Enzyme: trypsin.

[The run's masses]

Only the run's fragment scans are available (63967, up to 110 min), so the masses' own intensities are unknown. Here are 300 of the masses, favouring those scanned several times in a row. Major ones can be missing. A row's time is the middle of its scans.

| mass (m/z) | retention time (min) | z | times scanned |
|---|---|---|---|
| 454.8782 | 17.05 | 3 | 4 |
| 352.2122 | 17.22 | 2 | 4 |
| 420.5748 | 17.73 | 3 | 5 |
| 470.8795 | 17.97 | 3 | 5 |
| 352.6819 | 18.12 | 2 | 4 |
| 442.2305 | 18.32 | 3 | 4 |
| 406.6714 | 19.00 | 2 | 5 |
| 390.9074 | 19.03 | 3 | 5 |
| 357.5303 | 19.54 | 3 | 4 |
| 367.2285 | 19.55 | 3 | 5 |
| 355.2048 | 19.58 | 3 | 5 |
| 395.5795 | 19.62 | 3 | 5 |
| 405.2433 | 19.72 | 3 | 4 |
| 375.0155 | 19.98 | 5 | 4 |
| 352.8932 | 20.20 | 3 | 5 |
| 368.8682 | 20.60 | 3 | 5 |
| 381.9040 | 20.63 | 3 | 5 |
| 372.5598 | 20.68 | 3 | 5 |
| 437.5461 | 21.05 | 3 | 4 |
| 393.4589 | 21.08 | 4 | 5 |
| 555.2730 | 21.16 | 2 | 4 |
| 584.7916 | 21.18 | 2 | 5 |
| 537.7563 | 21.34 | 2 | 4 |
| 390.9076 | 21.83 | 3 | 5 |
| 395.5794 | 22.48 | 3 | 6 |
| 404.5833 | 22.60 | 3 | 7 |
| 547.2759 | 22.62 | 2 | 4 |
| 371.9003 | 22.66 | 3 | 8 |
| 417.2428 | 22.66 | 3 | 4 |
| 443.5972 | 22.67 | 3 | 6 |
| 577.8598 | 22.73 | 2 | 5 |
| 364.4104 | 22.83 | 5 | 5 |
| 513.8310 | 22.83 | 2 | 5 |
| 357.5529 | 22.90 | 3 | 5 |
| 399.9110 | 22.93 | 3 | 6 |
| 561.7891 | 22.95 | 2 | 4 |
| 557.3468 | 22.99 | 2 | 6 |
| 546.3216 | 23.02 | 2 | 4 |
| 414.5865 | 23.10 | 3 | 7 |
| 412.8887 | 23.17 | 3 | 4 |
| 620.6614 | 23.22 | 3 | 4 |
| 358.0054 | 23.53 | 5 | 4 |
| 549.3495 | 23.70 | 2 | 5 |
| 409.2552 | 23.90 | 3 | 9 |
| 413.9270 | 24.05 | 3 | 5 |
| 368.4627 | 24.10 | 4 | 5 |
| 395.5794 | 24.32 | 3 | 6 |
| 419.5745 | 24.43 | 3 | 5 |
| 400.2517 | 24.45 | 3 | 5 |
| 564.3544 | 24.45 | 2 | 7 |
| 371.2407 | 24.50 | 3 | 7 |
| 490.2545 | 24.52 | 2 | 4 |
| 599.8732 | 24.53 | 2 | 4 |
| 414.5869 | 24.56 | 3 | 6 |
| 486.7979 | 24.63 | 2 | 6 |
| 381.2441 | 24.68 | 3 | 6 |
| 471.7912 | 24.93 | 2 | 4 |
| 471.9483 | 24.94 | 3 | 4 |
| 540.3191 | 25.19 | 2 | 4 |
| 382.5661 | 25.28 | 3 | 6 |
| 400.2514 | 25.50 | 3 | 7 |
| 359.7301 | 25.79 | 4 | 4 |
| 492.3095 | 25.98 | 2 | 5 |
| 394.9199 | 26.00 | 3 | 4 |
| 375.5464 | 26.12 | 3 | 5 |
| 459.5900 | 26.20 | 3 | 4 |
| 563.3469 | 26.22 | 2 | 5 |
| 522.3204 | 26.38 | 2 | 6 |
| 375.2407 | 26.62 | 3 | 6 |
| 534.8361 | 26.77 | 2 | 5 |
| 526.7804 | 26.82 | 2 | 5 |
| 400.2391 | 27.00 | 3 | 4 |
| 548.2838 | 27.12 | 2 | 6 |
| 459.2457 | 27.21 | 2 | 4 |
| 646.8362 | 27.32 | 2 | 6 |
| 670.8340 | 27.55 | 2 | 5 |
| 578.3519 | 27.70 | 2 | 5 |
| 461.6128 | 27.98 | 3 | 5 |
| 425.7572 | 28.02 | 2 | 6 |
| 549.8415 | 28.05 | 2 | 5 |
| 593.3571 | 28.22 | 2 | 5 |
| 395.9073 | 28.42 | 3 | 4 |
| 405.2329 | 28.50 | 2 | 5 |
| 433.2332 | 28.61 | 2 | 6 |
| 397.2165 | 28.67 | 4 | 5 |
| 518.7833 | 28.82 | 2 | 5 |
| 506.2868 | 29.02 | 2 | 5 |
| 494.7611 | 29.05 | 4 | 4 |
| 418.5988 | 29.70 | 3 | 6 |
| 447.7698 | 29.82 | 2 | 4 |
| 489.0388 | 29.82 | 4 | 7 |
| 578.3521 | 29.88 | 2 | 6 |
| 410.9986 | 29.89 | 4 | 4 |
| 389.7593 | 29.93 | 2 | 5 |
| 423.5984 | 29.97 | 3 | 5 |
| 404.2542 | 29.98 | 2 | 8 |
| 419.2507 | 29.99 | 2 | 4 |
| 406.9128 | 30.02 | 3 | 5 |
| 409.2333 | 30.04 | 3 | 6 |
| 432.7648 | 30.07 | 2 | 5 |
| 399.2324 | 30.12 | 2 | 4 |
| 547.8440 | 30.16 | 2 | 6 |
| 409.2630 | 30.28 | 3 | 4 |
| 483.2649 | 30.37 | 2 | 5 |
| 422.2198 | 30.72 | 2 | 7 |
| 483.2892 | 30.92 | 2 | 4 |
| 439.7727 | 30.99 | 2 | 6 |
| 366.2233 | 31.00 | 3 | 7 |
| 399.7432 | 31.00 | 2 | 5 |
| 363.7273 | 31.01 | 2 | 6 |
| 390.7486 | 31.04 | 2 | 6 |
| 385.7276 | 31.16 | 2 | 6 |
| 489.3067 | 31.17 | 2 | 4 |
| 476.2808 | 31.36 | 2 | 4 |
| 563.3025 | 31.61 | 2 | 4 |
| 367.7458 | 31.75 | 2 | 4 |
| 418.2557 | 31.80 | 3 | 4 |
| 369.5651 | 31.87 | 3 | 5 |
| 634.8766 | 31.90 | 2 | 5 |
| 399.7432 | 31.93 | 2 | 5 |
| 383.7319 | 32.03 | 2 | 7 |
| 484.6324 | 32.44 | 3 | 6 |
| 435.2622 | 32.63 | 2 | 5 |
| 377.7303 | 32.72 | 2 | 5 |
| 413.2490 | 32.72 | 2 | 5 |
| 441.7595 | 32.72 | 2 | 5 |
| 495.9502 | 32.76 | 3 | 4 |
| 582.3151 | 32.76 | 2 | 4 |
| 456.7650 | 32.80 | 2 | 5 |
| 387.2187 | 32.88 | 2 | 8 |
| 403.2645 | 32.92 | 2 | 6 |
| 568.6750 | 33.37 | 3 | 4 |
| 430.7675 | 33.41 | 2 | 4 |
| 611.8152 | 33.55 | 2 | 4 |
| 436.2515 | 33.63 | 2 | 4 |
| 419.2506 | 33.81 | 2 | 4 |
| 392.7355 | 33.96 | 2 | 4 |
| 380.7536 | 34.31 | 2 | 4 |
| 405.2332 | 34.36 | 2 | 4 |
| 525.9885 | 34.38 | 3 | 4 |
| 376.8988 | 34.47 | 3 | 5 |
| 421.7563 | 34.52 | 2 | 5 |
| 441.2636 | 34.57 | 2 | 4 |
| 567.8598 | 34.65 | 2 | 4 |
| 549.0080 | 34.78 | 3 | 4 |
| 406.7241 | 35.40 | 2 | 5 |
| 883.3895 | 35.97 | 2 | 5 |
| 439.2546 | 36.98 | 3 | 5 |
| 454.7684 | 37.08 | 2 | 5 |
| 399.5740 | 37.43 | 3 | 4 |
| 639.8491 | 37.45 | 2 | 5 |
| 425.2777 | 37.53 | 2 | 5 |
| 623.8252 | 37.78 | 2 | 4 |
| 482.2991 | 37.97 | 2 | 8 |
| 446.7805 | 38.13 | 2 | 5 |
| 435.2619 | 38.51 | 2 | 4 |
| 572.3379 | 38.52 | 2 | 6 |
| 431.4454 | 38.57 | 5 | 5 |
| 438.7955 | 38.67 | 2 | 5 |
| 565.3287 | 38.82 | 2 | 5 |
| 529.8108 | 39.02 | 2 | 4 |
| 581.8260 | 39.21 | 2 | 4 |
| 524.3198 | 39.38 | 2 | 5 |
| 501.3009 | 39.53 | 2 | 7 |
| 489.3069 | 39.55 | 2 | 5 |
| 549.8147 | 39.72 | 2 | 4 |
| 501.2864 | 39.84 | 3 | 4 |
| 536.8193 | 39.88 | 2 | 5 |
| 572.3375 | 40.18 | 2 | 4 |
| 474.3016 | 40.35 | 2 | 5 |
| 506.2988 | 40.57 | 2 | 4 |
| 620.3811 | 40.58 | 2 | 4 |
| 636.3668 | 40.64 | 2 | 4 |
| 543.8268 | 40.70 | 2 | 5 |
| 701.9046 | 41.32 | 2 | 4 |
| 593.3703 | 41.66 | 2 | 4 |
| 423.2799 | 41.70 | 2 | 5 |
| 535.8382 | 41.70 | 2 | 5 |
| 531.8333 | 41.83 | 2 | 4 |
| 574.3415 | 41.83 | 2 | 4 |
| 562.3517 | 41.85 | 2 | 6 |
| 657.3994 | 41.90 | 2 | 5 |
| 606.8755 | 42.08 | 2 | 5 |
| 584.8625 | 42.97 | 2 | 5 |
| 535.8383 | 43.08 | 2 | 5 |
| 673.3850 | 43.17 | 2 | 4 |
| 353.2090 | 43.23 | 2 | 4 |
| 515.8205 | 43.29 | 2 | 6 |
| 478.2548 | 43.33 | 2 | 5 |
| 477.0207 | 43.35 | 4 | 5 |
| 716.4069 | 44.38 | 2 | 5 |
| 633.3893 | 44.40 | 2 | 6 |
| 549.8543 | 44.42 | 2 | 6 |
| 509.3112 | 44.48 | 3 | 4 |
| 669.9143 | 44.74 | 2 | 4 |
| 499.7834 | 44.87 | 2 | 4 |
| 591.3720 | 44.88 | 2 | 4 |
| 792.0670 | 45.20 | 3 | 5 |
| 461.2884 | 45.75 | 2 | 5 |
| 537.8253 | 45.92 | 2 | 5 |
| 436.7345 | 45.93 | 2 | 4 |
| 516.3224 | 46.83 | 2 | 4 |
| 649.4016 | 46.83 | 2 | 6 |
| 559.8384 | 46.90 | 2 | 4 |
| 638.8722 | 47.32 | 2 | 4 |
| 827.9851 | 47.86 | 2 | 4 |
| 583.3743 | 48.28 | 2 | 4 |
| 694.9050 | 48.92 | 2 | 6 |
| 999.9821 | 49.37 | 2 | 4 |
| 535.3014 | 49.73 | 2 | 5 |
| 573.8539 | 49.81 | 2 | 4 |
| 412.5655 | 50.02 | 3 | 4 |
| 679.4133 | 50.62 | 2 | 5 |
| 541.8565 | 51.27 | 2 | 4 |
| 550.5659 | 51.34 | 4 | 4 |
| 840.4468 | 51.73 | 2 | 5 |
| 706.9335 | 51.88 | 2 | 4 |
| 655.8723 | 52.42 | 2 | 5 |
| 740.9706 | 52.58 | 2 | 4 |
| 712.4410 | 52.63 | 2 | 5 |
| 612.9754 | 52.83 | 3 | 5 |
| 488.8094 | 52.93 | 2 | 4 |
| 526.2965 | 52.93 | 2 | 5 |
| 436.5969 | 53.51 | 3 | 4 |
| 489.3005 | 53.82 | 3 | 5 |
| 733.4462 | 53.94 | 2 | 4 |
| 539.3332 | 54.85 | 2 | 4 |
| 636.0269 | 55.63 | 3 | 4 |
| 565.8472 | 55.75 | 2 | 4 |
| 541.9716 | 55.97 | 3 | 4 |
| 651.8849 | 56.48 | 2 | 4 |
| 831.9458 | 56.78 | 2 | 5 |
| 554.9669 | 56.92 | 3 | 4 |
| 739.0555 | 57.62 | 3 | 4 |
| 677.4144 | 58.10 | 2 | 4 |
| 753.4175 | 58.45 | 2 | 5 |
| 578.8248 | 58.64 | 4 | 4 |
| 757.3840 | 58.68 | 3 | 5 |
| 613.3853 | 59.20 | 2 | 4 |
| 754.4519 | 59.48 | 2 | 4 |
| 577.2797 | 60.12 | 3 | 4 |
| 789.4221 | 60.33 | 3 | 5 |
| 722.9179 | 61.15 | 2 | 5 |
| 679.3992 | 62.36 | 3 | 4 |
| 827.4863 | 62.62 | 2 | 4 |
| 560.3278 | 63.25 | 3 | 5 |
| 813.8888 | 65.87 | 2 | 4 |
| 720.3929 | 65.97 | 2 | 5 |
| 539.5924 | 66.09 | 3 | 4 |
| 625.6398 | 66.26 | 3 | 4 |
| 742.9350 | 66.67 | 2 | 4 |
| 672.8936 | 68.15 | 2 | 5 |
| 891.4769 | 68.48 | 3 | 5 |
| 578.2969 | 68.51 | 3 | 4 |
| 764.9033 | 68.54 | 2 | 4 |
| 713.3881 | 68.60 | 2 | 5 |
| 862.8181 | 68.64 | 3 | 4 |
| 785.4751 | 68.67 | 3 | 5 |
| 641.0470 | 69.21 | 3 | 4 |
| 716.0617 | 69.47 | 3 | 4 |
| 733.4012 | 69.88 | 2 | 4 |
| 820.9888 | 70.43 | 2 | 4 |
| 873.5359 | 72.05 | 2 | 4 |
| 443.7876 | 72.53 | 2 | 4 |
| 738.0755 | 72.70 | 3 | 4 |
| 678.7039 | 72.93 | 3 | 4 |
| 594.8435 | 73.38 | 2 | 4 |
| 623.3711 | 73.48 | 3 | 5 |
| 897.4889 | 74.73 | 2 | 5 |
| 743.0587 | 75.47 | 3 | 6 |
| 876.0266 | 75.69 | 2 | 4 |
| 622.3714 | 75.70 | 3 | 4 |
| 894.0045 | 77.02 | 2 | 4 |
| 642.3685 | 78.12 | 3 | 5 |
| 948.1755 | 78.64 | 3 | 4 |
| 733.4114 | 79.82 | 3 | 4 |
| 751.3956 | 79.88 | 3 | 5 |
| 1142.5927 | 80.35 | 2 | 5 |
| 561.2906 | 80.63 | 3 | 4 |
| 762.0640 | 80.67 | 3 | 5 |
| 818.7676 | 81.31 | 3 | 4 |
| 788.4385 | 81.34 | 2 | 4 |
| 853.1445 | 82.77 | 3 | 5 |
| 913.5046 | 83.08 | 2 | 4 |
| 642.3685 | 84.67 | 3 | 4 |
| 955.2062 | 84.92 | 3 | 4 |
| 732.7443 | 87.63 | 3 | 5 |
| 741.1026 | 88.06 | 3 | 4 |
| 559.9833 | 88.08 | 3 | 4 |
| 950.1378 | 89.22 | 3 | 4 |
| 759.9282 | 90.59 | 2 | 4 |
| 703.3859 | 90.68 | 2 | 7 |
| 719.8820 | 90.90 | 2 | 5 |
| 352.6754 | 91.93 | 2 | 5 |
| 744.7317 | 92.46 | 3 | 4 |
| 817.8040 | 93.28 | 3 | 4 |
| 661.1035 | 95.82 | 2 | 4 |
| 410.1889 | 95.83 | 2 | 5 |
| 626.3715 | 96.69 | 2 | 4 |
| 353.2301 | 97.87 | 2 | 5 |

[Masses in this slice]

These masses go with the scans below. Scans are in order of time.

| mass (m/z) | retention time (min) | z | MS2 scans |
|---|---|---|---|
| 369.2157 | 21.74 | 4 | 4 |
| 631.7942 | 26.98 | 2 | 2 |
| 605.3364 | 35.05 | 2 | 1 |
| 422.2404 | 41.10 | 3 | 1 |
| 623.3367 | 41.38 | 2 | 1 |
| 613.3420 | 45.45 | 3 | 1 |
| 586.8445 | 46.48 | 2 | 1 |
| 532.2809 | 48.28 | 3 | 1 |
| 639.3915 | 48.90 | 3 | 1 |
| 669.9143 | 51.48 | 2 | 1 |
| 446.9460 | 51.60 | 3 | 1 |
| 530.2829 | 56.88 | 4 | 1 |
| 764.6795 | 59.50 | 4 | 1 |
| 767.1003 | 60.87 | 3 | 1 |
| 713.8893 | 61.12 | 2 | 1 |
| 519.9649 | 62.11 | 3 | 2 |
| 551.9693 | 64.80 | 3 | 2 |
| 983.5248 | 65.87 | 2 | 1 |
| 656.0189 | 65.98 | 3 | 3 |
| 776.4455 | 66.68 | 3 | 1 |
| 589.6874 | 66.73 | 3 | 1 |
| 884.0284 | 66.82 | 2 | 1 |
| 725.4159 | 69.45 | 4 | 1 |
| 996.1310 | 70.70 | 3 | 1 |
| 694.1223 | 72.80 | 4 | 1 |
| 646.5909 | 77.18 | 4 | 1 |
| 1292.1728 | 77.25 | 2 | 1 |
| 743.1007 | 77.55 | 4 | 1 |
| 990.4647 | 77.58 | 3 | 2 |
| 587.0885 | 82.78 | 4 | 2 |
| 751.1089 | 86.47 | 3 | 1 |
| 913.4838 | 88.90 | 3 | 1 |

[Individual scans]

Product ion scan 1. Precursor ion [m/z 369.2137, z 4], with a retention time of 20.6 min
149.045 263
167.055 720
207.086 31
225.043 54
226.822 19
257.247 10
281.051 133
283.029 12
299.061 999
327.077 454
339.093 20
Best hit: [TMTpro]-M[Oxidation]K[TMTpro]GQETR - uncertain
Ions assigned: none

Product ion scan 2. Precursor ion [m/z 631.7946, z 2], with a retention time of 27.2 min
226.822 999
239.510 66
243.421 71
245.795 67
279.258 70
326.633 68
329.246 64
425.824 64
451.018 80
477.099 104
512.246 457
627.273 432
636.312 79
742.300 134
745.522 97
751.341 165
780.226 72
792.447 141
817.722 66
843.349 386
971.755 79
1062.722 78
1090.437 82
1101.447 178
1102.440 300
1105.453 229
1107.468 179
Best hit: [TMTpro]-DTN[Deamidated]DSSYR - secure
Ions assigned: y4 (512.25), y5 +D (627.27), y6 +N[Deamidated] (742.30), y7 +T (843.35), b3 +[TMTpro]-DTN[Deamidated] (636.31), b4 +D (751.34)

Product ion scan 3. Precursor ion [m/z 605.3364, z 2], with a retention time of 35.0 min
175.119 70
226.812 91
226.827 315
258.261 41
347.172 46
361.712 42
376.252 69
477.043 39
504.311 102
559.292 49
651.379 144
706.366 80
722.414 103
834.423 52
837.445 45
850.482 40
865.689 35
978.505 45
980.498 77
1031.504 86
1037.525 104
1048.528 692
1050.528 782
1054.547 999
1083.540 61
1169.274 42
Best hit: [TMTpro]-AQFAQQGR - secure
Ions assigned: y1 +R (175.12), y5 (559.29), y6 +F (706.37), y7 +Q (834.42), b1 +[TMTpro]-A (376.25), b2 +Q (504.31), b3 +F (651.38), b4 +A (722.41), b5 +Q (850.48)

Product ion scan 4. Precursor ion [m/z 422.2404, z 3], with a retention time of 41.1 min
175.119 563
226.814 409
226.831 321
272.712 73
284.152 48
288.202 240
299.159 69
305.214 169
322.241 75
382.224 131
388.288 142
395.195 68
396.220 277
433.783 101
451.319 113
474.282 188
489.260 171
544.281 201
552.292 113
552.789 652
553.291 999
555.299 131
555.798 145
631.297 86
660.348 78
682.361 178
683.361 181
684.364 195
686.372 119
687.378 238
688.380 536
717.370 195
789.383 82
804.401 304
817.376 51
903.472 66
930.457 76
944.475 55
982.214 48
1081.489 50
Best hit: [TMTpro]-RSGGEWLR - secure
Ions assigned: y1 +R (175.12), y2 +L (288.20), y3 +W (474.28), y5 +GE (660.35), y6 +G (717.37), y7 +S (804.40), b5 2+ (396.22), b6 2+ +W (489.26), intact tag (305.21)

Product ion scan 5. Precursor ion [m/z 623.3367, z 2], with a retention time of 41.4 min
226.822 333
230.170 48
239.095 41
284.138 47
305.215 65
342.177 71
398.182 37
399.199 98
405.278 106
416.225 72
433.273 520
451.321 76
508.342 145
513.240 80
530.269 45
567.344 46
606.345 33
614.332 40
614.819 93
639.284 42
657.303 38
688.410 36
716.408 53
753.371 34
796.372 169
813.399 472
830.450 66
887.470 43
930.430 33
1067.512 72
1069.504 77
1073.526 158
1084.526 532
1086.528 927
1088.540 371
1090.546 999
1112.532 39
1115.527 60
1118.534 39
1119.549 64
Best hit: [TMTpro]-QPWNGPSR - probable
Ions assigned: y4 (416.23), y5 +N (530.27), y7 +PW (813.40), b1 +[TMTpro]-Q (433.27), b3 +PW (716.41), b4 +N (830.45), b5 +G (887.47), y3-NH3 (342.18), y4-NH3 (399.20), y5-NH3 (513.24), y7-NH3 (796.37), a1 (405.28), a3 (688.41), prec-H2O 2+ (614.33), prec-NH3 2+ (614.82), internal PWN (398.18), internal PWNGPS (639.28), intact tag (305.22)

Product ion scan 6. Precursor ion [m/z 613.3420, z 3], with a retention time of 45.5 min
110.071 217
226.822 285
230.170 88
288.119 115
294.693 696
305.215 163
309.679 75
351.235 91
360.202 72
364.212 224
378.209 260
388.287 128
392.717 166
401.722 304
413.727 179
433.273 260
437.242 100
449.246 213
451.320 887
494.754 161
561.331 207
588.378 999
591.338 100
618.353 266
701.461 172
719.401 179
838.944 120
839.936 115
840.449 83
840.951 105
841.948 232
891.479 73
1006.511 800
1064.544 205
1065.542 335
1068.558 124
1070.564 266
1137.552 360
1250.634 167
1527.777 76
Best hit: [TMTpro]-QQGTTADMIHK[TMTpro] - secure
Ions assigned: y1 +K[TMTpro] (451.32), y2 +H (588.38), y2 2+ (294.69), y3 +I (701.46), y3 2+ (351.24), b1 +[TMTpro]-Q (433.27), b2 +Q (561.33), b3 +G (618.35), b4 +T (719.40), b6 +TA (891.48), b7 +D (1006.51), b8 +M (1137.55), b9 +I (1250.63), internal TAD (288.12), Imm-H (110.07), intact tag (305.22)

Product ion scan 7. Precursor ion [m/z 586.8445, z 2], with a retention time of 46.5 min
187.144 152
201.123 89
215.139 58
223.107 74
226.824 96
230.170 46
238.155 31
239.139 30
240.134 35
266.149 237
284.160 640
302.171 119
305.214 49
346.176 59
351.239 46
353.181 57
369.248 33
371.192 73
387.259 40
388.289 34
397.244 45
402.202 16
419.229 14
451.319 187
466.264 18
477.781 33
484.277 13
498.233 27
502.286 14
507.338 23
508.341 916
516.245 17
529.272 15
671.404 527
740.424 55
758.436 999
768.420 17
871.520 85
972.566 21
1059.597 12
Best hit: LSTISYGK[TMTpro] - secure
Ions assigned: y1 +K[TMTpro] (451.32), y2 +G (508.34), y3 +Y (671.40), y4 +S (758.44), y5 +I (871.52), y6 +T (972.57), y7 +S (1059.60), b2 +LS (201.12), b3 +T (302.17), b5 +IS (502.29), y4-H2O (740.42), y6-H2O 2+ (477.78), b3-H2O (284.16), b4-H2O (397.24), b5-H2O (484.28), internal TI-CO (187.14), internal TI (215.14), intact tag (305.21)

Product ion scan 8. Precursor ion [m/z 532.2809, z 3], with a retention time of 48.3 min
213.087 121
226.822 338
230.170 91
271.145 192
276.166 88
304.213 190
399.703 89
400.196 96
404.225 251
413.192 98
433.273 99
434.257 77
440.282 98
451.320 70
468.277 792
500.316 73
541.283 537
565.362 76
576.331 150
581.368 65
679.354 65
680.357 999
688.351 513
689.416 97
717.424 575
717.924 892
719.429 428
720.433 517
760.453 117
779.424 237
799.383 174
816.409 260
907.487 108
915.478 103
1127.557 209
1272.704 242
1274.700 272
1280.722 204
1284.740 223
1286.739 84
Best hit: [TMTpro]-YPDVQFHQTR - secure
Ions assigned: y2 +TR (276.17), y3 +Q (404.23), y4 +H (541.28), y4 2+ (271.15), y5 +F (688.35), y6 +Q (816.41), y7 +V (915.48), y9 +PD (1127.56), b1 +[TMTpro]-Y (468.28), b3 +PD (680.36), b4 +V (779.42), b5 +Q (907.49), y6-NH3 (799.38), y6-H2O 2+ (399.70), y6-NH3 2+ (400.20), a1 (440.28), internal PD (213.09), internal QFH (413.19)

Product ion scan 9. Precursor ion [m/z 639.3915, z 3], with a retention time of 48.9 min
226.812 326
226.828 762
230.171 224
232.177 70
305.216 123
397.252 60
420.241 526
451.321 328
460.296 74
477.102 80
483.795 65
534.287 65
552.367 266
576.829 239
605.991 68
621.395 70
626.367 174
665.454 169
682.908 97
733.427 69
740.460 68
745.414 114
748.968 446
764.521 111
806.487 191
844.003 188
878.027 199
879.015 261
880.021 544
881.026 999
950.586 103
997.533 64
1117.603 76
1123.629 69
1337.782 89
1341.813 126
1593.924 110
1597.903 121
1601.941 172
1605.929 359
Best hit: [TMTpro]-N[Deamidated]NK[TMTpro]GEVITK[TMTpro] - secure
Ions assigned: y1 +K[TMTpro] (451.32), y2 +T (552.37), y3 +I (665.45), y4 +V (764.52), y6 +GE (950.59), y8 2+ +NK[TMTpro] (748.97), b1 +[TMTpro]-N[Deamidated] (420.24), b2 +N (534.29), b3 2+ +K[TMTpro] (483.80), b5 2+ +GE (576.83), b6 2+ +V (626.37), b7 2+ +I (682.91), b8 2+ +T (733.43), y8-NH3 2+ (740.46), intact tag (305.22)

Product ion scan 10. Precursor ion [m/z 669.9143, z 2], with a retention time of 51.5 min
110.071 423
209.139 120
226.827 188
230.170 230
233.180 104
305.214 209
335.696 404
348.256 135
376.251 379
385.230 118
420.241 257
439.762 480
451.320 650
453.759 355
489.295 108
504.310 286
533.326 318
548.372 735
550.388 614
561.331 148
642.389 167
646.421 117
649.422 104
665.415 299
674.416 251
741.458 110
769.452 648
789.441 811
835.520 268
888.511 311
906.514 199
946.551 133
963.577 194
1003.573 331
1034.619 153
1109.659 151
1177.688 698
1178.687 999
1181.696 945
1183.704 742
Best hit: [TMTpro]-AQGLDVK[TMTpro] - probable
Ions assigned: y1 +K[TMTpro] (451.32), y2 +V (550.39), y3 +D (665.42), y5 +GL (835.52), y6 +Q (963.58), b1 +[TMTpro]-A (376.25), b2 +Q (504.31), b3 +G (561.33), b4 +L (674.42), b5 +D (789.44), b6 +V (888.51), y6-NH3 (946.55), a1 (348.26), a4 (646.42), intact tag (305.21)
Probably mixed in: [TMTpro]-DIHVHVPEGATPK[TMTpro] [z=3] - b2 (533.33), y2 (548.37), y3 (649.42), b4 (769.45), b5 (906.51), y7 (1003.57)

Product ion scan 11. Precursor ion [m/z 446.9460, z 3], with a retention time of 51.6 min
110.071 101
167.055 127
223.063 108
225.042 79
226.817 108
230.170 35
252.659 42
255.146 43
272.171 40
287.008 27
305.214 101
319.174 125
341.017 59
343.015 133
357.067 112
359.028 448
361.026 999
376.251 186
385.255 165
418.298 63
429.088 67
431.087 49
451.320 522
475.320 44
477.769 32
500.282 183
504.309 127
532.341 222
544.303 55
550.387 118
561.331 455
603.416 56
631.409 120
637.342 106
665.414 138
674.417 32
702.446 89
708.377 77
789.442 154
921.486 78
Same neutral mass as scan 10, at another charge and at about the same time. Recurring here: scan 10's b1, b2, b3, b4, b5, y1, y2 and y3.
Best hit: [TMTpro]-AQGLDVK[TMTpro] - probable
Ions assigned: y1 +K[TMTpro] (451.32), y2 +V (550.39), y3 +D (665.41), b1 +[TMTpro]-A (376.25), b2 +Q (504.31), b3 +G (561.33), b4 +L (674.42), b5 +D (789.44), b3-NH3 (544.30), intact tag (305.21)
Probably mixed in: [TMTpro]-IGGVAHDLPR [z=3] - y2 (272.17), y3 (385.26), b2 (475.32), y4 (500.28), b3 (532.34), b4 (631.41), y5 (637.34), b5 (702.45), y6 (708.38), y9 (921.49)

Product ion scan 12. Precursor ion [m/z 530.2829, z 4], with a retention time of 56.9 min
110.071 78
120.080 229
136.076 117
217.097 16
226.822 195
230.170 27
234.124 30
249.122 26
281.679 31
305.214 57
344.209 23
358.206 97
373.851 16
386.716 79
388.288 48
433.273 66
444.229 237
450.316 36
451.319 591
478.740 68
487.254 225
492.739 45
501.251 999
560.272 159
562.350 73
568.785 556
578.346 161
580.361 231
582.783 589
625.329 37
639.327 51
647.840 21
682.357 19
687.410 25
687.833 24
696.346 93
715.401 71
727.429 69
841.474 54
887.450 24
Best hit: [TMTpro]-TTAHGDNYINFEK[TMTpro] - secure
Ions assigned: y1 +K[TMTpro] (451.32), y2 +E (580.36), y3 +F (727.43), y4 +N (841.47), b3 +[TMTpro]-TTA (578.35), b4 +H (715.40), b4 2+ (358.21), b5 2+ +G (386.72), b6 +D (887.45), b6 2+ (444.23), b7 2+ +N (501.25), b8 2+ +Y (582.78), b9 2+ +I (639.33), b10 2+ +N (696.35), y2-H2O (562.35), y2-H2O 2+ (281.68), b7-NH3 2+ (492.74), b10-NH3 2+ (687.83), a4 (687.41), Imm-H (110.07), Imm-F (120.08), Imm-Y (136.08), intact tag (305.21)

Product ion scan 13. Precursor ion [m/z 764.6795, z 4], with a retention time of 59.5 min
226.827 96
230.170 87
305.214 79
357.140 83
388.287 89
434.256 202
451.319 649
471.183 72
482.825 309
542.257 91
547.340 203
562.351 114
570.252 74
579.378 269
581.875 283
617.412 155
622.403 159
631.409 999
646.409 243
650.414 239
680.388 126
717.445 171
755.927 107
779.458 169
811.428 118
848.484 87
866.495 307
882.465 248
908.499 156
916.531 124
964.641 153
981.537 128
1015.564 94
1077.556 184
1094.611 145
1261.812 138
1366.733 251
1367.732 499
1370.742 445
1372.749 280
Best hit: [TMTpro]-K[TMTpro]AGVPTVPGSDGGVESVEEAQK[TMTpro] with an M+2 precursor - probable
Ions assigned: y1 +K[TMTpro] (451.32), y2 +Q (579.38), y3 +A (650.41), y4 +E (779.46), y5 +E (908.50), b4 (964.64), b4 2+ (482.83), b6 2+ +PT (581.88), b7 +V (1261.81), b7 2+ (631.41), b13 2+ (866.50), y2-NH3 (562.35), b7-H2O 2+ (622.40), b16-NH3 2+ (1015.56), internal PGSD (357.14), internal PGSDGG (471.18), intact tag (305.21)

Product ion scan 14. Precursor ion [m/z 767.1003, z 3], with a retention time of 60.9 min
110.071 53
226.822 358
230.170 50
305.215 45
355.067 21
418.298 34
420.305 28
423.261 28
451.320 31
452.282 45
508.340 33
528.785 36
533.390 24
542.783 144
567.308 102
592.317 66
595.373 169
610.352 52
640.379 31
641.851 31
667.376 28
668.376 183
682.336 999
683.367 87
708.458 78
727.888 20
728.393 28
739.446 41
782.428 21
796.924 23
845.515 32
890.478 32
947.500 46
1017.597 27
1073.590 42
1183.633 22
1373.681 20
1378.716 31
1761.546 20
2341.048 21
Best hit: [TMTpro]-VELEN[Deamidated]GHVVTAHISGK[TMTpro] - probable
Ions assigned: y1 +K[TMTpro] (451.32), y2 +G (508.34), y3 +S (595.37), y4 +I (708.46), y5 +H (845.52), y5 2+ (423.26), y7 +TA (1017.60), b5 (890.48), b6 +G (947.50), b7 2+ +H (542.78), b8 +V (1183.63), b8 2+ (592.32), b9 2+ +V (641.85), b11 2+ +TA (727.89), b10-H2O 2+ (683.37), Imm-H (110.07), intact tag (305.22), b11 2+ isotope (728.39)

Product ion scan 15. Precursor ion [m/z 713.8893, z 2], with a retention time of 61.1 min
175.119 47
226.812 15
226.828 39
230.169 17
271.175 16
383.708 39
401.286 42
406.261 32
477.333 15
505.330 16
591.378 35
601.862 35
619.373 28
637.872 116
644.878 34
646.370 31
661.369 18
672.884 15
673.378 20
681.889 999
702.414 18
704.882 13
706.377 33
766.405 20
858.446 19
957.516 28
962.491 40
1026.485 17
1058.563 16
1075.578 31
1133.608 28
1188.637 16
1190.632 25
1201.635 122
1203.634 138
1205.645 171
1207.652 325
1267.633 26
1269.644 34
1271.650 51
Best hit: [TMTpro]-TVNM[Oxidation]MELIR - probable
Ions assigned: y1 +R (175.12), y3 +LI (401.29), y5 +ME (661.37), b1 +[TMTpro]-T (406.26), b2 +V (505.33), b3 +N (619.37), b4 +M[Oxidation] (766.41), b6 +ME (1026.49), y2-NH3 (271.18), y7-CH4SO (858.45), y8-CH4SO (957.52), b4-CH4SO (702.41), b6-CH4SO (962.49), b7-CH4SO (1075.58), a2 (477.33), a3 (591.38), prec-CH4SO 2+ (681.89), prec-H2O 2+ (704.88)

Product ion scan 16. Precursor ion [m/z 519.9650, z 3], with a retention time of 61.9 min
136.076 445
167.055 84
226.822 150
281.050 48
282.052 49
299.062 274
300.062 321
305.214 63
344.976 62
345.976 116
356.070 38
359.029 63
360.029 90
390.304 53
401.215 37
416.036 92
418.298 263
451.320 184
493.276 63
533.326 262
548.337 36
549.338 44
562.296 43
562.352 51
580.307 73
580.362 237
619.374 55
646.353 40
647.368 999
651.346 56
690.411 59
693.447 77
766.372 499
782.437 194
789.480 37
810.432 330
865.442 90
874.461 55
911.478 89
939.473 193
Best hit: [TMTpro]-GMSADVLEK[TMTpro] - secure
Ions assigned: y1 +K[TMTpro] (451.32), y2 +E (580.36), y3 +L (693.45), b2 +[TMTpro]-GM (493.28), b3 +S (580.31), b4 +A (651.35), b5 +D (766.37), b6 +V (865.44), y2-H2O (562.35), b3-H2O (562.30), intact tag (305.21)

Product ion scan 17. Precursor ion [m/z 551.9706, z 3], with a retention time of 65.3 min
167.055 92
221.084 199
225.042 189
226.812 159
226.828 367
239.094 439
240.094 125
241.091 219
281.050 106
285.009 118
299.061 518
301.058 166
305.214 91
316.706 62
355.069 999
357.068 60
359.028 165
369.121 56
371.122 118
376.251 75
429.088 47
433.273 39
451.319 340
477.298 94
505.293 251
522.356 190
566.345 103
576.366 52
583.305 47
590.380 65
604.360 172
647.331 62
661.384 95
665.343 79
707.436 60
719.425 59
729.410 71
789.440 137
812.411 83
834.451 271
Best hit: [TMTpro]-ADSSFLYDK[TMTpro] - probable
Ions assigned: y1 +K[TMTpro] (451.32), y2 +D (566.35), y3 +Y (729.41), b1 +[TMTpro]-A (376.25), b4 +DSS (665.34), b5 +F (812.41), b4-H2O (647.33), intact tag (305.21)

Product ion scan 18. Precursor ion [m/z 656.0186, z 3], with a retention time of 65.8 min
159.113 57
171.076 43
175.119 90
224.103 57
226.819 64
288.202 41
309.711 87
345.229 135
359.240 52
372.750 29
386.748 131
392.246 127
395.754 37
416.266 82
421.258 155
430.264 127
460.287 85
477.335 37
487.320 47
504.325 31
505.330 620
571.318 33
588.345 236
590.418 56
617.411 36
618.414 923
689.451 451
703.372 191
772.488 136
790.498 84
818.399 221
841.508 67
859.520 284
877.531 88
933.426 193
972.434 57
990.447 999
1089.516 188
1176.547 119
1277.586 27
Best hit: [TMTpro]-SLLATSVGDDDQTALR - secure
Ions assigned: y1 +R (175.12), y2 +L (288.20), y3 +A (359.24), y4 +T (460.29), y5 +Q (588.35), y6 +D (703.37), y7 +D (818.40), y8 +D (933.43), y9 +G (990.45), y10 +V (1089.52), y11 +S (1176.55), y12 +T (1277.59), b1 +[TMTpro]-S (392.25), b2 +L (505.33), b3 +L (618.41), b4 +A (689.45), b5 +T (790.50), b6 +S (877.53), y5-NH3 (571.32), y9-H2O (972.43), b2-H2O (487.32), b5-H2O (772.49), b6-H2O (859.52), a2 (477.34), a3 (590.42)

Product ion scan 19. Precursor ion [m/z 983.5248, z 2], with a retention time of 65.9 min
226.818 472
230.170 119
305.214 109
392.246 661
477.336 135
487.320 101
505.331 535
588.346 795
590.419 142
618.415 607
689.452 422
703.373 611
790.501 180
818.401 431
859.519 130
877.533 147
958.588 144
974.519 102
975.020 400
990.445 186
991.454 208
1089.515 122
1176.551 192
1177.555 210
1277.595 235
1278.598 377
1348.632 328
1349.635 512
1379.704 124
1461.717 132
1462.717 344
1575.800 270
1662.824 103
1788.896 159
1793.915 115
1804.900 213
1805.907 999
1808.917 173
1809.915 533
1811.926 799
The same neutral mass as scan 18, at another charge and at about the same time. The peaks in common include that scan's b6, y5, y6, y7, y9, y10, y11 and y12.
Best hit: [TMTpro]-SLLATSVGDDDQTALR - secure
Ions assigned: y5 (588.35), y6 +D (703.37), y7 +D (818.40), y9 +GD (990.45), y10 +V (1089.52), y11 +S (1176.55), y12 +T (1277.60), y13 +A (1348.63), y14 +L (1461.72), b1 +[TMTpro]-S (392.25), b2 +L (505.33), b3 +L (618.42), b4 +A (689.45), b5 +T (790.50), b6 +S (877.53), b2-H2O (487.32), b6-H2O (859.52), b7-H2O (958.59), a2 (477.34), a3 (590.42), prec-H2O 2+ (974.52), intact tag (305.21), y9 isotope (991.45), y11 isotope (1177.56), y13 isotope (1349.64)

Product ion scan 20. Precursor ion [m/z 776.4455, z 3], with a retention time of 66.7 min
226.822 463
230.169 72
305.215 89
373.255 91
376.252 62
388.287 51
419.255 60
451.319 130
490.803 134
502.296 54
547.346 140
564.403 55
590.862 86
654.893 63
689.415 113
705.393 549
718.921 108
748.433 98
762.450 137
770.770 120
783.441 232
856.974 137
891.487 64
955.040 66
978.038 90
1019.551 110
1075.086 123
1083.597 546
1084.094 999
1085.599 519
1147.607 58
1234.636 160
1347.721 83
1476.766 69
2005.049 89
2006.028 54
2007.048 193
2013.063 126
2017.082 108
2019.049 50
Best hit: [TMTpro]-NK[TMTpro]ELSQQEFIEVVR - secure
Ions assigned: y3 +VVR (373.26), y4 +E (502.30), y6 +FI (762.45), y7 +E (891.49), y8 +Q (1019.55), y9 +Q (1147.61), y10 +S (1234.64), y11 +L (1347.72), y12 +E (1476.77), y13 2+ +K[TMTpro] (955.04), b1 +[TMTpro]-N (419.26), b3 2+ +K[TMTpro]E (490.80), b4 2+ +L (547.35), b5 2+ +S (590.86), b6 2+ +Q (654.89), b7 2+ +Q (718.92), b8 2+ +E (783.44), b9 2+ +F (856.97), b11 2+ +IE (978.04), prec-NH3 3+ (770.77), intact tag (305.22)

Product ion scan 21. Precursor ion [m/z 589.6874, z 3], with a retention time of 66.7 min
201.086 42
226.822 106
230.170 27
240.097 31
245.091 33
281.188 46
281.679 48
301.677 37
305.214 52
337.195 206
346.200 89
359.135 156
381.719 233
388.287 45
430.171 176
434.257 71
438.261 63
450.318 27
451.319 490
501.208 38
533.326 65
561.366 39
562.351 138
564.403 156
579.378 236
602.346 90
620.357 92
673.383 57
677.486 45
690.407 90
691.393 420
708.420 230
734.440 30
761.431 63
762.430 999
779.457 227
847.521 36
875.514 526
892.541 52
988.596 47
Best hit: [TMTpro]-EVSAALLAEQK[TMTpro] - secure
Ions assigned: y1 +K[TMTpro] (451.32), y2 +Q (579.38), y3 +E (708.42), y4 +A (779.46), y5 +L (892.54), b1 +[TMTpro]-E (434.26), b2 +V (533.33), b3 +S (620.36), b4 +A (691.39), b5 +A (762.43), b6 +L (875.51), b7 +L (988.60), y2-H2O (561.37), y2-NH3 (562.35), y2-NH3 2+ (281.68), y3-H2O (690.41), y3-NH3 2+ (346.20), y4-NH3 2+ (381.72), y5-NH3 2+ (438.26), b3-H2O (602.35), b4-H2O (673.38), a5 (734.44), a6 (847.52), internal AE (201.09), intact tag (305.21)

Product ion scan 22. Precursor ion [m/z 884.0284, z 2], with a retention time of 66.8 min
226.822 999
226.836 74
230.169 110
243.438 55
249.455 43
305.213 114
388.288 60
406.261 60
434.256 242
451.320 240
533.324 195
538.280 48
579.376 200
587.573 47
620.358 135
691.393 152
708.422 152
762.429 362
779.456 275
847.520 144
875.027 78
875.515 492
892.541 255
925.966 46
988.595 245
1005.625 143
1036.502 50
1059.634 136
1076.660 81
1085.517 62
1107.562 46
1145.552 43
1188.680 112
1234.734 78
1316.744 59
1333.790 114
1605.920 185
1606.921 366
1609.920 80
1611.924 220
The same neutral mass as scan 21, in a different charge state and at about the same time. The peaks in common include scan 21's b5, b6, b7, y1, y2, y3, y4 and y5.
Best hit: [TMTpro]-EVSAALLAEQK[TMTpro] - secure
Ions assigned: y1 +K[TMTpro] (451.32), y2 +Q (579.38), y3 +E (708.42), y4 +A (779.46), y5 +L (892.54), y6 +L (1005.63), y7 +A (1076.66), y9 +SA (1234.73), y10 +V (1333.79), b1 +[TMTpro]-E (434.26), b2 +V (533.32), b3 +S (620.36), b4 +A (691.39), b5 +A (762.43), b6 +L (875.52), b7 +L (988.60), b8 +A (1059.63), b9 +E (1188.68), b10 +Q (1316.74), a1 (406.26), a6 (847.52), prec-H2O 2+ (875.03), intact tag (305.21)

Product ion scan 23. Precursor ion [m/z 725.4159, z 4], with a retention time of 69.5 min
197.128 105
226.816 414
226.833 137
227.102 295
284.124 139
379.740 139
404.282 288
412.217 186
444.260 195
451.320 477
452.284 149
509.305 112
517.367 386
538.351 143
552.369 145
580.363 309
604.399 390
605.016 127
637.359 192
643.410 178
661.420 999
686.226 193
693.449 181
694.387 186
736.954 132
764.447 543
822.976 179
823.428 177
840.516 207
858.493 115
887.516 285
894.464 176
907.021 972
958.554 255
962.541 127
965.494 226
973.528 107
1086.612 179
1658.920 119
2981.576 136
Best hit: [TMTpro]-VLSGPQ[Deamidated]AQPAGDK[TMTpro]AEFIEK[TMTpro] - secure
Ions assigned: y1 +K[TMTpro] (451.32), y2 +E (580.36), y3 +I (693.45), y4 +F (840.52), y7 2+ +K[TMTpro]AE (736.95), y9 2+ +GD (822.98), y10 2+ +A (858.49), y11 2+ +P (907.02), y11 3+ (605.02), b1 +[TMTpro]-V (404.28), b2 +L (517.37), b3 +S (604.40), b4 +G (661.42), b6 +PQ[Deamidated] (887.52), b7 +A (958.55), b8 +Q (1086.61), y12-NH3 2+ (962.54), b4-H2O (643.41), internal PQ[Deamidated] (227.10), internal GPQ[Deamidated] (284.12)

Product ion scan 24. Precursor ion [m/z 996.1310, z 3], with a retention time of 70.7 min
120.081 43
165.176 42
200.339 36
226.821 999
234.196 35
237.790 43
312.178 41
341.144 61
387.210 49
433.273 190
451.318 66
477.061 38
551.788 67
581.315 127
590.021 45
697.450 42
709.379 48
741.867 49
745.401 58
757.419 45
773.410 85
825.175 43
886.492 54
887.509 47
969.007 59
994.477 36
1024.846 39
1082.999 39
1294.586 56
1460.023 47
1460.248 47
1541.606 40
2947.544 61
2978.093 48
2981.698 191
Best hit: [TMTpro]-QPQDIDTMFTFSM[Oxidation]EGNNQPTAHR with an M+1 precursor - uncertain; [TMTpro]-QPQDIDTM[Oxidation]FTFSMEGNNQPTAHR with an M+1 precursor - outside chance
Ions assigned for the first candidate: y2 +HR (312.18), y5 +PTA (581.32), y6 +Q (709.38), y9 +GNN (994.48), b1 +[TMTpro]-Q (433.27), b4 +PQD (773.41), b5 +I (886.49), internal PQD (341.14), Imm-F (120.08)

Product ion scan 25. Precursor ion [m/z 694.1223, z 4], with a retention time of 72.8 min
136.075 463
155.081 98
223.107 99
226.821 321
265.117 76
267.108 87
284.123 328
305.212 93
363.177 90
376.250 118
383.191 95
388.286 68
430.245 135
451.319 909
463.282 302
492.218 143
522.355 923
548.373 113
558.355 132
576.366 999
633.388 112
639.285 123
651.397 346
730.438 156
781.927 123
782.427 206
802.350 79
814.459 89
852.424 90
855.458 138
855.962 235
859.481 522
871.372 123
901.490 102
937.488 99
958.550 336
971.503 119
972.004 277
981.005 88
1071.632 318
Best hit: [TMTpro]-ASLPGEVIPQHEFYSYEAK[TMTpro] - secure
Ions assigned: y1 +K[TMTpro] (451.32), y2 +A (522.36), y3 +E (651.40), y4 +Y (814.46), y5 +S (901.49), b1 +[TMTpro]-A (376.25), b2 +S (463.28), b3 +L (576.37), b5 +PG (730.44), b6 +E (859.48), b7 +V (958.55), b8 +I (1071.63), b12 2+ (781.93), b13 2+ +F (855.46), y3-H2O (633.39), b3-H2O (558.36), b15-H2O 2+ (971.50), a3 (548.37), internal PG (155.08), internal HE (267.11), internal PGE (284.12), internal PQH (363.18), internal PGEV (383.19), internal PQHE (492.22), internal PQHEF (639.29), internal PQHEFY (802.35), Imm-Y (136.08), intact tag (305.21), b12 2+ isotope (782.43), b13 2+ isotope (855.96)

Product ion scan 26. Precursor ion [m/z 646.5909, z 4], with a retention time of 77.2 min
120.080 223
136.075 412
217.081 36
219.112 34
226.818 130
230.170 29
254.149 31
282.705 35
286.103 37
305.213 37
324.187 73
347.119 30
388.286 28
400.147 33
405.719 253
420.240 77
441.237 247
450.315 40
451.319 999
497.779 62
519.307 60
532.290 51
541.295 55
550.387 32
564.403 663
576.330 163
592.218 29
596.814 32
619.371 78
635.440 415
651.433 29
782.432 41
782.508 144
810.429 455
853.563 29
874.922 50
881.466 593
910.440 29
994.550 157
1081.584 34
Best hit: [TMTpro]-DVGAYALSESSSGSDAFALK[TMTpro] - secure
Ions assigned: y1 +K[TMTpro] (451.32), y2 +L (564.40), y2 2+ (282.71), y3 +A (635.44), y4 +F (782.51), b1 +[TMTpro]-D (420.24), b2 +V (519.31), b3 +G (576.33), b5 +AY (810.43), b6 +A (881.47), b7 +L (994.55), b8 +S (1081.58), a5 (782.43), internal SE (217.08), internal AF (219.11), internal SGSD (347.12), Imm-F (120.08), Imm-Y (136.08), intact tag (305.21)

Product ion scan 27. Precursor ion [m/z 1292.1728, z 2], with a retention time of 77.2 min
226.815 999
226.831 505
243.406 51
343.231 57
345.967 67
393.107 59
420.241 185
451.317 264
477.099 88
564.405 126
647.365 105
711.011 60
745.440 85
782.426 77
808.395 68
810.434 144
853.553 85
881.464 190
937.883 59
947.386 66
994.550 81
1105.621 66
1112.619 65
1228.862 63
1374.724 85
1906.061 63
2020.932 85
The same neutral mass as scan 26, at another charge and at about the same time. Shared peaks include that scan's b1, b5, b6, b7, y1 and y2.
Best hit: [TMTpro]-DVGAYALSESSSGSDAFALK[TMTpro] - probable
Ions assigned: y1 +K[TMTpro] (451.32), y2 +L (564.41), y5 +AFA (853.55), y8 +GSD (1112.62), b1 +[TMTpro]-D (420.24), b4 +VGA (647.37), b5 +Y (810.43), b6 +A (881.46), b7 +L (994.55)

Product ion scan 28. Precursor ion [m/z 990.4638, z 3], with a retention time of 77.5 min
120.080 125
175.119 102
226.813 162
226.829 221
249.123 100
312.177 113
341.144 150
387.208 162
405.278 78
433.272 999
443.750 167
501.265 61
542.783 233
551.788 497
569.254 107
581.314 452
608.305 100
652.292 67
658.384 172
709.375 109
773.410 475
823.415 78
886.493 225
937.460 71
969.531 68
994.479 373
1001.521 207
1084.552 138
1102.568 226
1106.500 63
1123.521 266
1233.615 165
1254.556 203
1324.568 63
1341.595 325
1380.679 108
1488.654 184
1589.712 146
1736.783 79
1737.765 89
Best hit: [TMTpro]-QPQDIDTMFTFSMEGNNQPTAHR - secure
Ions assigned: y1 +R (175.12), y2 +H (312.18), y5 +PTA (581.31), y6 +Q (709.38), y7 +N (823.42), y8 +N (937.46), y9 +G (994.48), y10 +E (1123.52), y11 +M (1254.56), y12 +S (1341.60), y13 +F (1488.65), y14 +T (1589.71), y15 +F (1736.78), b1 +[TMTpro]-Q (433.27), b3 +PQ (658.38), b4 +D (773.41), b5 +I (886.49), b6 +D (1001.52), b7 +T (1102.57), b8 +M (1233.62), b9 +F (1380.68), y10-NH3 (1106.50), y12-NH3 (1324.57), b7-H2O (1084.55), a1 (405.28), internal FT (249.12), internal PQD (341.14), internal PQDID (569.25), Imm-F (120.08)

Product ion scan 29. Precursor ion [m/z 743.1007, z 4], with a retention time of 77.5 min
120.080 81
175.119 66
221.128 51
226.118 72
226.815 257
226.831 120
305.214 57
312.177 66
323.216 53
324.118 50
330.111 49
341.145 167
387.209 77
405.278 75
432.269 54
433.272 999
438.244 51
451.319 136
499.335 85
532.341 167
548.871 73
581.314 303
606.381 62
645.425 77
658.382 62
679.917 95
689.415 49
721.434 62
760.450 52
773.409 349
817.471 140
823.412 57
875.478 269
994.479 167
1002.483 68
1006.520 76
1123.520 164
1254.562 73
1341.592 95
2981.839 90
Same neutral mass as scan 28, in a different charge state and at about the same time. Shared peaks include that scan's y1, y2, y5, y7, y9, y10, y11 and y12.
Best hit: [TMTpro]-QPQDIDTMFTFSMEGNNQPTAHR - secure
Ions assigned: y1 +R (175.12), y2 +H (312.18), y5 +PTA (581.31), y7 +NQ (823.41), y9 +GN (994.48), y10 +E (1123.52), y11 +M (1254.56), y12 +S (1341.59), b1 +[TMTpro]-Q (433.27), b3 +PQ (658.38), b4 +D (773.41), a1 (405.28), internal PQ (226.12), internal PQD (341.15), Imm-F (120.08), intact tag (305.21)
Probably mixed in: [TMTpro]-QVIDDMATDATM[Oxidation]FDVNK[TMTpro]K[TMTpro] [z=4] - y1 (451.32), b2 (532.34), b3 (645.43), b4 (760.45), b5 (875.48), b6 (1006.52)

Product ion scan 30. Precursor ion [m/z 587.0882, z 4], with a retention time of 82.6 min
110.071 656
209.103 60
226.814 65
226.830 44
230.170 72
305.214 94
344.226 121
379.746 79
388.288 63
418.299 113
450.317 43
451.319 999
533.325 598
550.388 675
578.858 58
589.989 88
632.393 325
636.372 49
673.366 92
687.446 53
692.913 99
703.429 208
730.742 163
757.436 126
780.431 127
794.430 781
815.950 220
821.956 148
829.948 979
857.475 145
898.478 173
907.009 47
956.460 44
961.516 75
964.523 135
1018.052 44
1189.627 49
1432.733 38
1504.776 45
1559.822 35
Best hit: [TMTpro]-IDVAEELDRLEAHVK[TMTpro] - secure
Ions assigned: y1 +K[TMTpro] (451.32), y2 +V (550.39), y3 +H (687.45), y3 2+ (344.23), y4 2+ +A (379.75), y7 2+ +RLE (578.86), y8 2+ +D (636.37), y9 2+ +L (692.91), y10 2+ +E (757.44), y11 2+ +E (821.96), y12 2+ +A (857.48), y13 2+ +V (907.01), y14 2+ +D (964.52), b1 +[TMTpro]-I (418.30), b2 +D (533.33), b3 +V (632.39), b4 +A (703.43), b6 +EE (961.52), b8 +LD (1189.63), b9 2+ +R (673.37), b11 2+ +LE (794.43), b12 2+ +A (829.95), b13 2+ +H (898.48), internal AH (209.10), Imm-H (110.07), intact tag (305.21)

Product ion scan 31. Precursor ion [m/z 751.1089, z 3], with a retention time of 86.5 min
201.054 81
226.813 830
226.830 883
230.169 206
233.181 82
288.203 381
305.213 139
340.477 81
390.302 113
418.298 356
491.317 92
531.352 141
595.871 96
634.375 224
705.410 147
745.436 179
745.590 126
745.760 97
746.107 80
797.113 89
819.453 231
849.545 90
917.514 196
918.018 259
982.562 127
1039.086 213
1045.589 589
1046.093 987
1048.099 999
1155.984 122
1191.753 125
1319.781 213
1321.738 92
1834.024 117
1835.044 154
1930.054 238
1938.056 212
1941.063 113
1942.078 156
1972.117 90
Best hit: [TMTpro]-ISEANIEEVIK[TMTpro]EIR - secure
Ions assigned: y2 +IR (288.20), y4 +K[TMTpro]E (849.55), y6 2+ +VI (531.35), y7 2+ +E (595.87), y8 +E (1319.78), y13 (1834.02), y13 2+ (917.51), b1 +[TMTpro]-I (418.30), b3 +SE (634.38), b4 +A (705.41), b5 +N (819.45), b12 2+ (982.56), a1 (390.30), prec-NH3 3+ (745.44), intact tag (305.21), y13 2+ isotope (918.02)

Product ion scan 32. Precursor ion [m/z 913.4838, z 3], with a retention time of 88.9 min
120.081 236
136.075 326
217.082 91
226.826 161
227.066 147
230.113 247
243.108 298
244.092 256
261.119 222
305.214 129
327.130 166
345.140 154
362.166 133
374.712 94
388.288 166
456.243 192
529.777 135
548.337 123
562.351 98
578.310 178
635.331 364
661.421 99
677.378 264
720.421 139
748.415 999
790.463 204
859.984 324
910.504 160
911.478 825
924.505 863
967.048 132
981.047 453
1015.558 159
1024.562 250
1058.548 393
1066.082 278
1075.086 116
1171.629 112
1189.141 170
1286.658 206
Best hit: [TMTpro]-SGEGLYFIDK[TMTpro]ELSTLDTQN - secure
Ions assigned: y2 +QN (261.12), y3 +T (362.17), b3 +[TMTpro]-SGE (578.31), b4 +G (635.33), b5 +L (748.42), b6 +Y (911.48), b7 +F (1058.55), b8 +I (1171.63), b9 +D (1286.66), b10 2+ +K[TMTpro] (859.98), b11 2+ +E (924.51), b12 2+ +L (981.05), b13 2+ +S (1024.56), b14 2+ +T (1075.09), b16 2+ +LD (1189.14), y2-H2O (243.11), y2-NH3 (244.09), y3-NH3 (345.14), b13-H2O 2+ (1015.56), b14-H2O 2+ (1066.08), a5 (720.42), internal DT (217.08), internal TQ (230.11), internal DK[TMTpro] (548.34), internal K[TMTpro]E (562.35), internal IDK[TMTpro] (661.42), internal DK[TMTpro]E (677.38), internal IDK[TMTpro]E (790.46), Imm-F (120.08), Imm-Y (136.08), intact tag (305.21)

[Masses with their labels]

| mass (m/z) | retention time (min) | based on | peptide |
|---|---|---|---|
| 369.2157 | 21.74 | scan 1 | [TMTpro]-M[Oxidation]K[TMTpro]GQETR (uncertain) |
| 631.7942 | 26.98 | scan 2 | [TMTpro]-DTN[Deamidated]DSSYR |
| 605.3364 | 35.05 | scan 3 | [TMTpro]-AQFAQQGR |
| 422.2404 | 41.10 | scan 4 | [TMTpro]-RSGGEWLR |
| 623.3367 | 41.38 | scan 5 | [TMTpro]-QPWNGPSR |
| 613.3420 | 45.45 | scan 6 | [TMTpro]-QQGTTADMIHK[TMTpro] |
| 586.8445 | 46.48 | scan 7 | LSTISYGK[TMTpro] |
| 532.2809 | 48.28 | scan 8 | [TMTpro]-YPDVQFHQTR |
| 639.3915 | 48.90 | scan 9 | [TMTpro]-N[Deamidated]NK[TMTpro]GEVITK[TMTpro] |
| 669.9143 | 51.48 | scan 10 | [TMTpro]-AQGLDVK[TMTpro] |
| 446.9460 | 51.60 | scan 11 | [TMTpro]-AQGLDVK[TMTpro] |
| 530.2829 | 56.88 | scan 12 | [TMTpro]-TTAHGDNYINFEK[TMTpro] |
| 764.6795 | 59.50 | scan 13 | [TMTpro]-K[TMTpro]AGVPTVPGSDGGVESVEEAQK[TMTpro] with an M+2 precursor |
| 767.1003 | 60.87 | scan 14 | [TMTpro]-VELEN[Deamidated]GHVVTAHISGK[TMTpro] |
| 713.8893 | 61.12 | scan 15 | [TMTpro]-TVNM[Oxidation]MELIR |
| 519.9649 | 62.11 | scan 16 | [TMTpro]-GMSADVLEK[TMTpro] |
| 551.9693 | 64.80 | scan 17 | [TMTpro]-ADSSFLYDK[TMTpro] |
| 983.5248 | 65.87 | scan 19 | [TMTpro]-SLLATSVGDDDQTALR |
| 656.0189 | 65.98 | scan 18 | [TMTpro]-SLLATSVGDDDQTALR |
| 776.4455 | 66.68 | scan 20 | [TMTpro]-NK[TMTpro]ELSQQEFIEVVR |
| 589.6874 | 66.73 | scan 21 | [TMTpro]-EVSAALLAEQK[TMTpro] |
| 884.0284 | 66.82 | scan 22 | [TMTpro]-EVSAALLAEQK[TMTpro] |
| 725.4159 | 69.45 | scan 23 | [TMTpro]-VLSGPQ[Deamidated]AQPAGDK[TMTpro]AEFIEK[TMTpro] |
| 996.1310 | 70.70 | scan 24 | [TMTpro]-QPQDIDTMFTFSM[Oxidation]EGNNQPTAHR with an M+1 precursor (site uncertain) |
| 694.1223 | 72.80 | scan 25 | [TMTpro]-ASLPGEVIPQHEFYSYEAK[TMTpro] |
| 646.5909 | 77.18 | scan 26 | [TMTpro]-DVGAYALSESSSGSDAFALK[TMTpro] |
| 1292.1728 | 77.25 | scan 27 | [TMTpro]-DVGAYALSESSSGSDAFALK[TMTpro] |
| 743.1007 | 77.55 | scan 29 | [TMTpro]-QPQDIDTMFTFSMEGNNQPTAHR |
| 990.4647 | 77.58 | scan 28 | [TMTpro]-QPQDIDTMFTFSMEGNNQPTAHR |
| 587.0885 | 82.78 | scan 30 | [TMTpro]-IDVAEELDRLEAHVK[TMTpro] |
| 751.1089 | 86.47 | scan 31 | [TMTpro]-ISEANIEEVIK[TMTpro]EIR |
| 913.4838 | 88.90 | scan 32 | [TMTpro]-SGEGLYFIDK[TMTpro]ELSTLDTQN |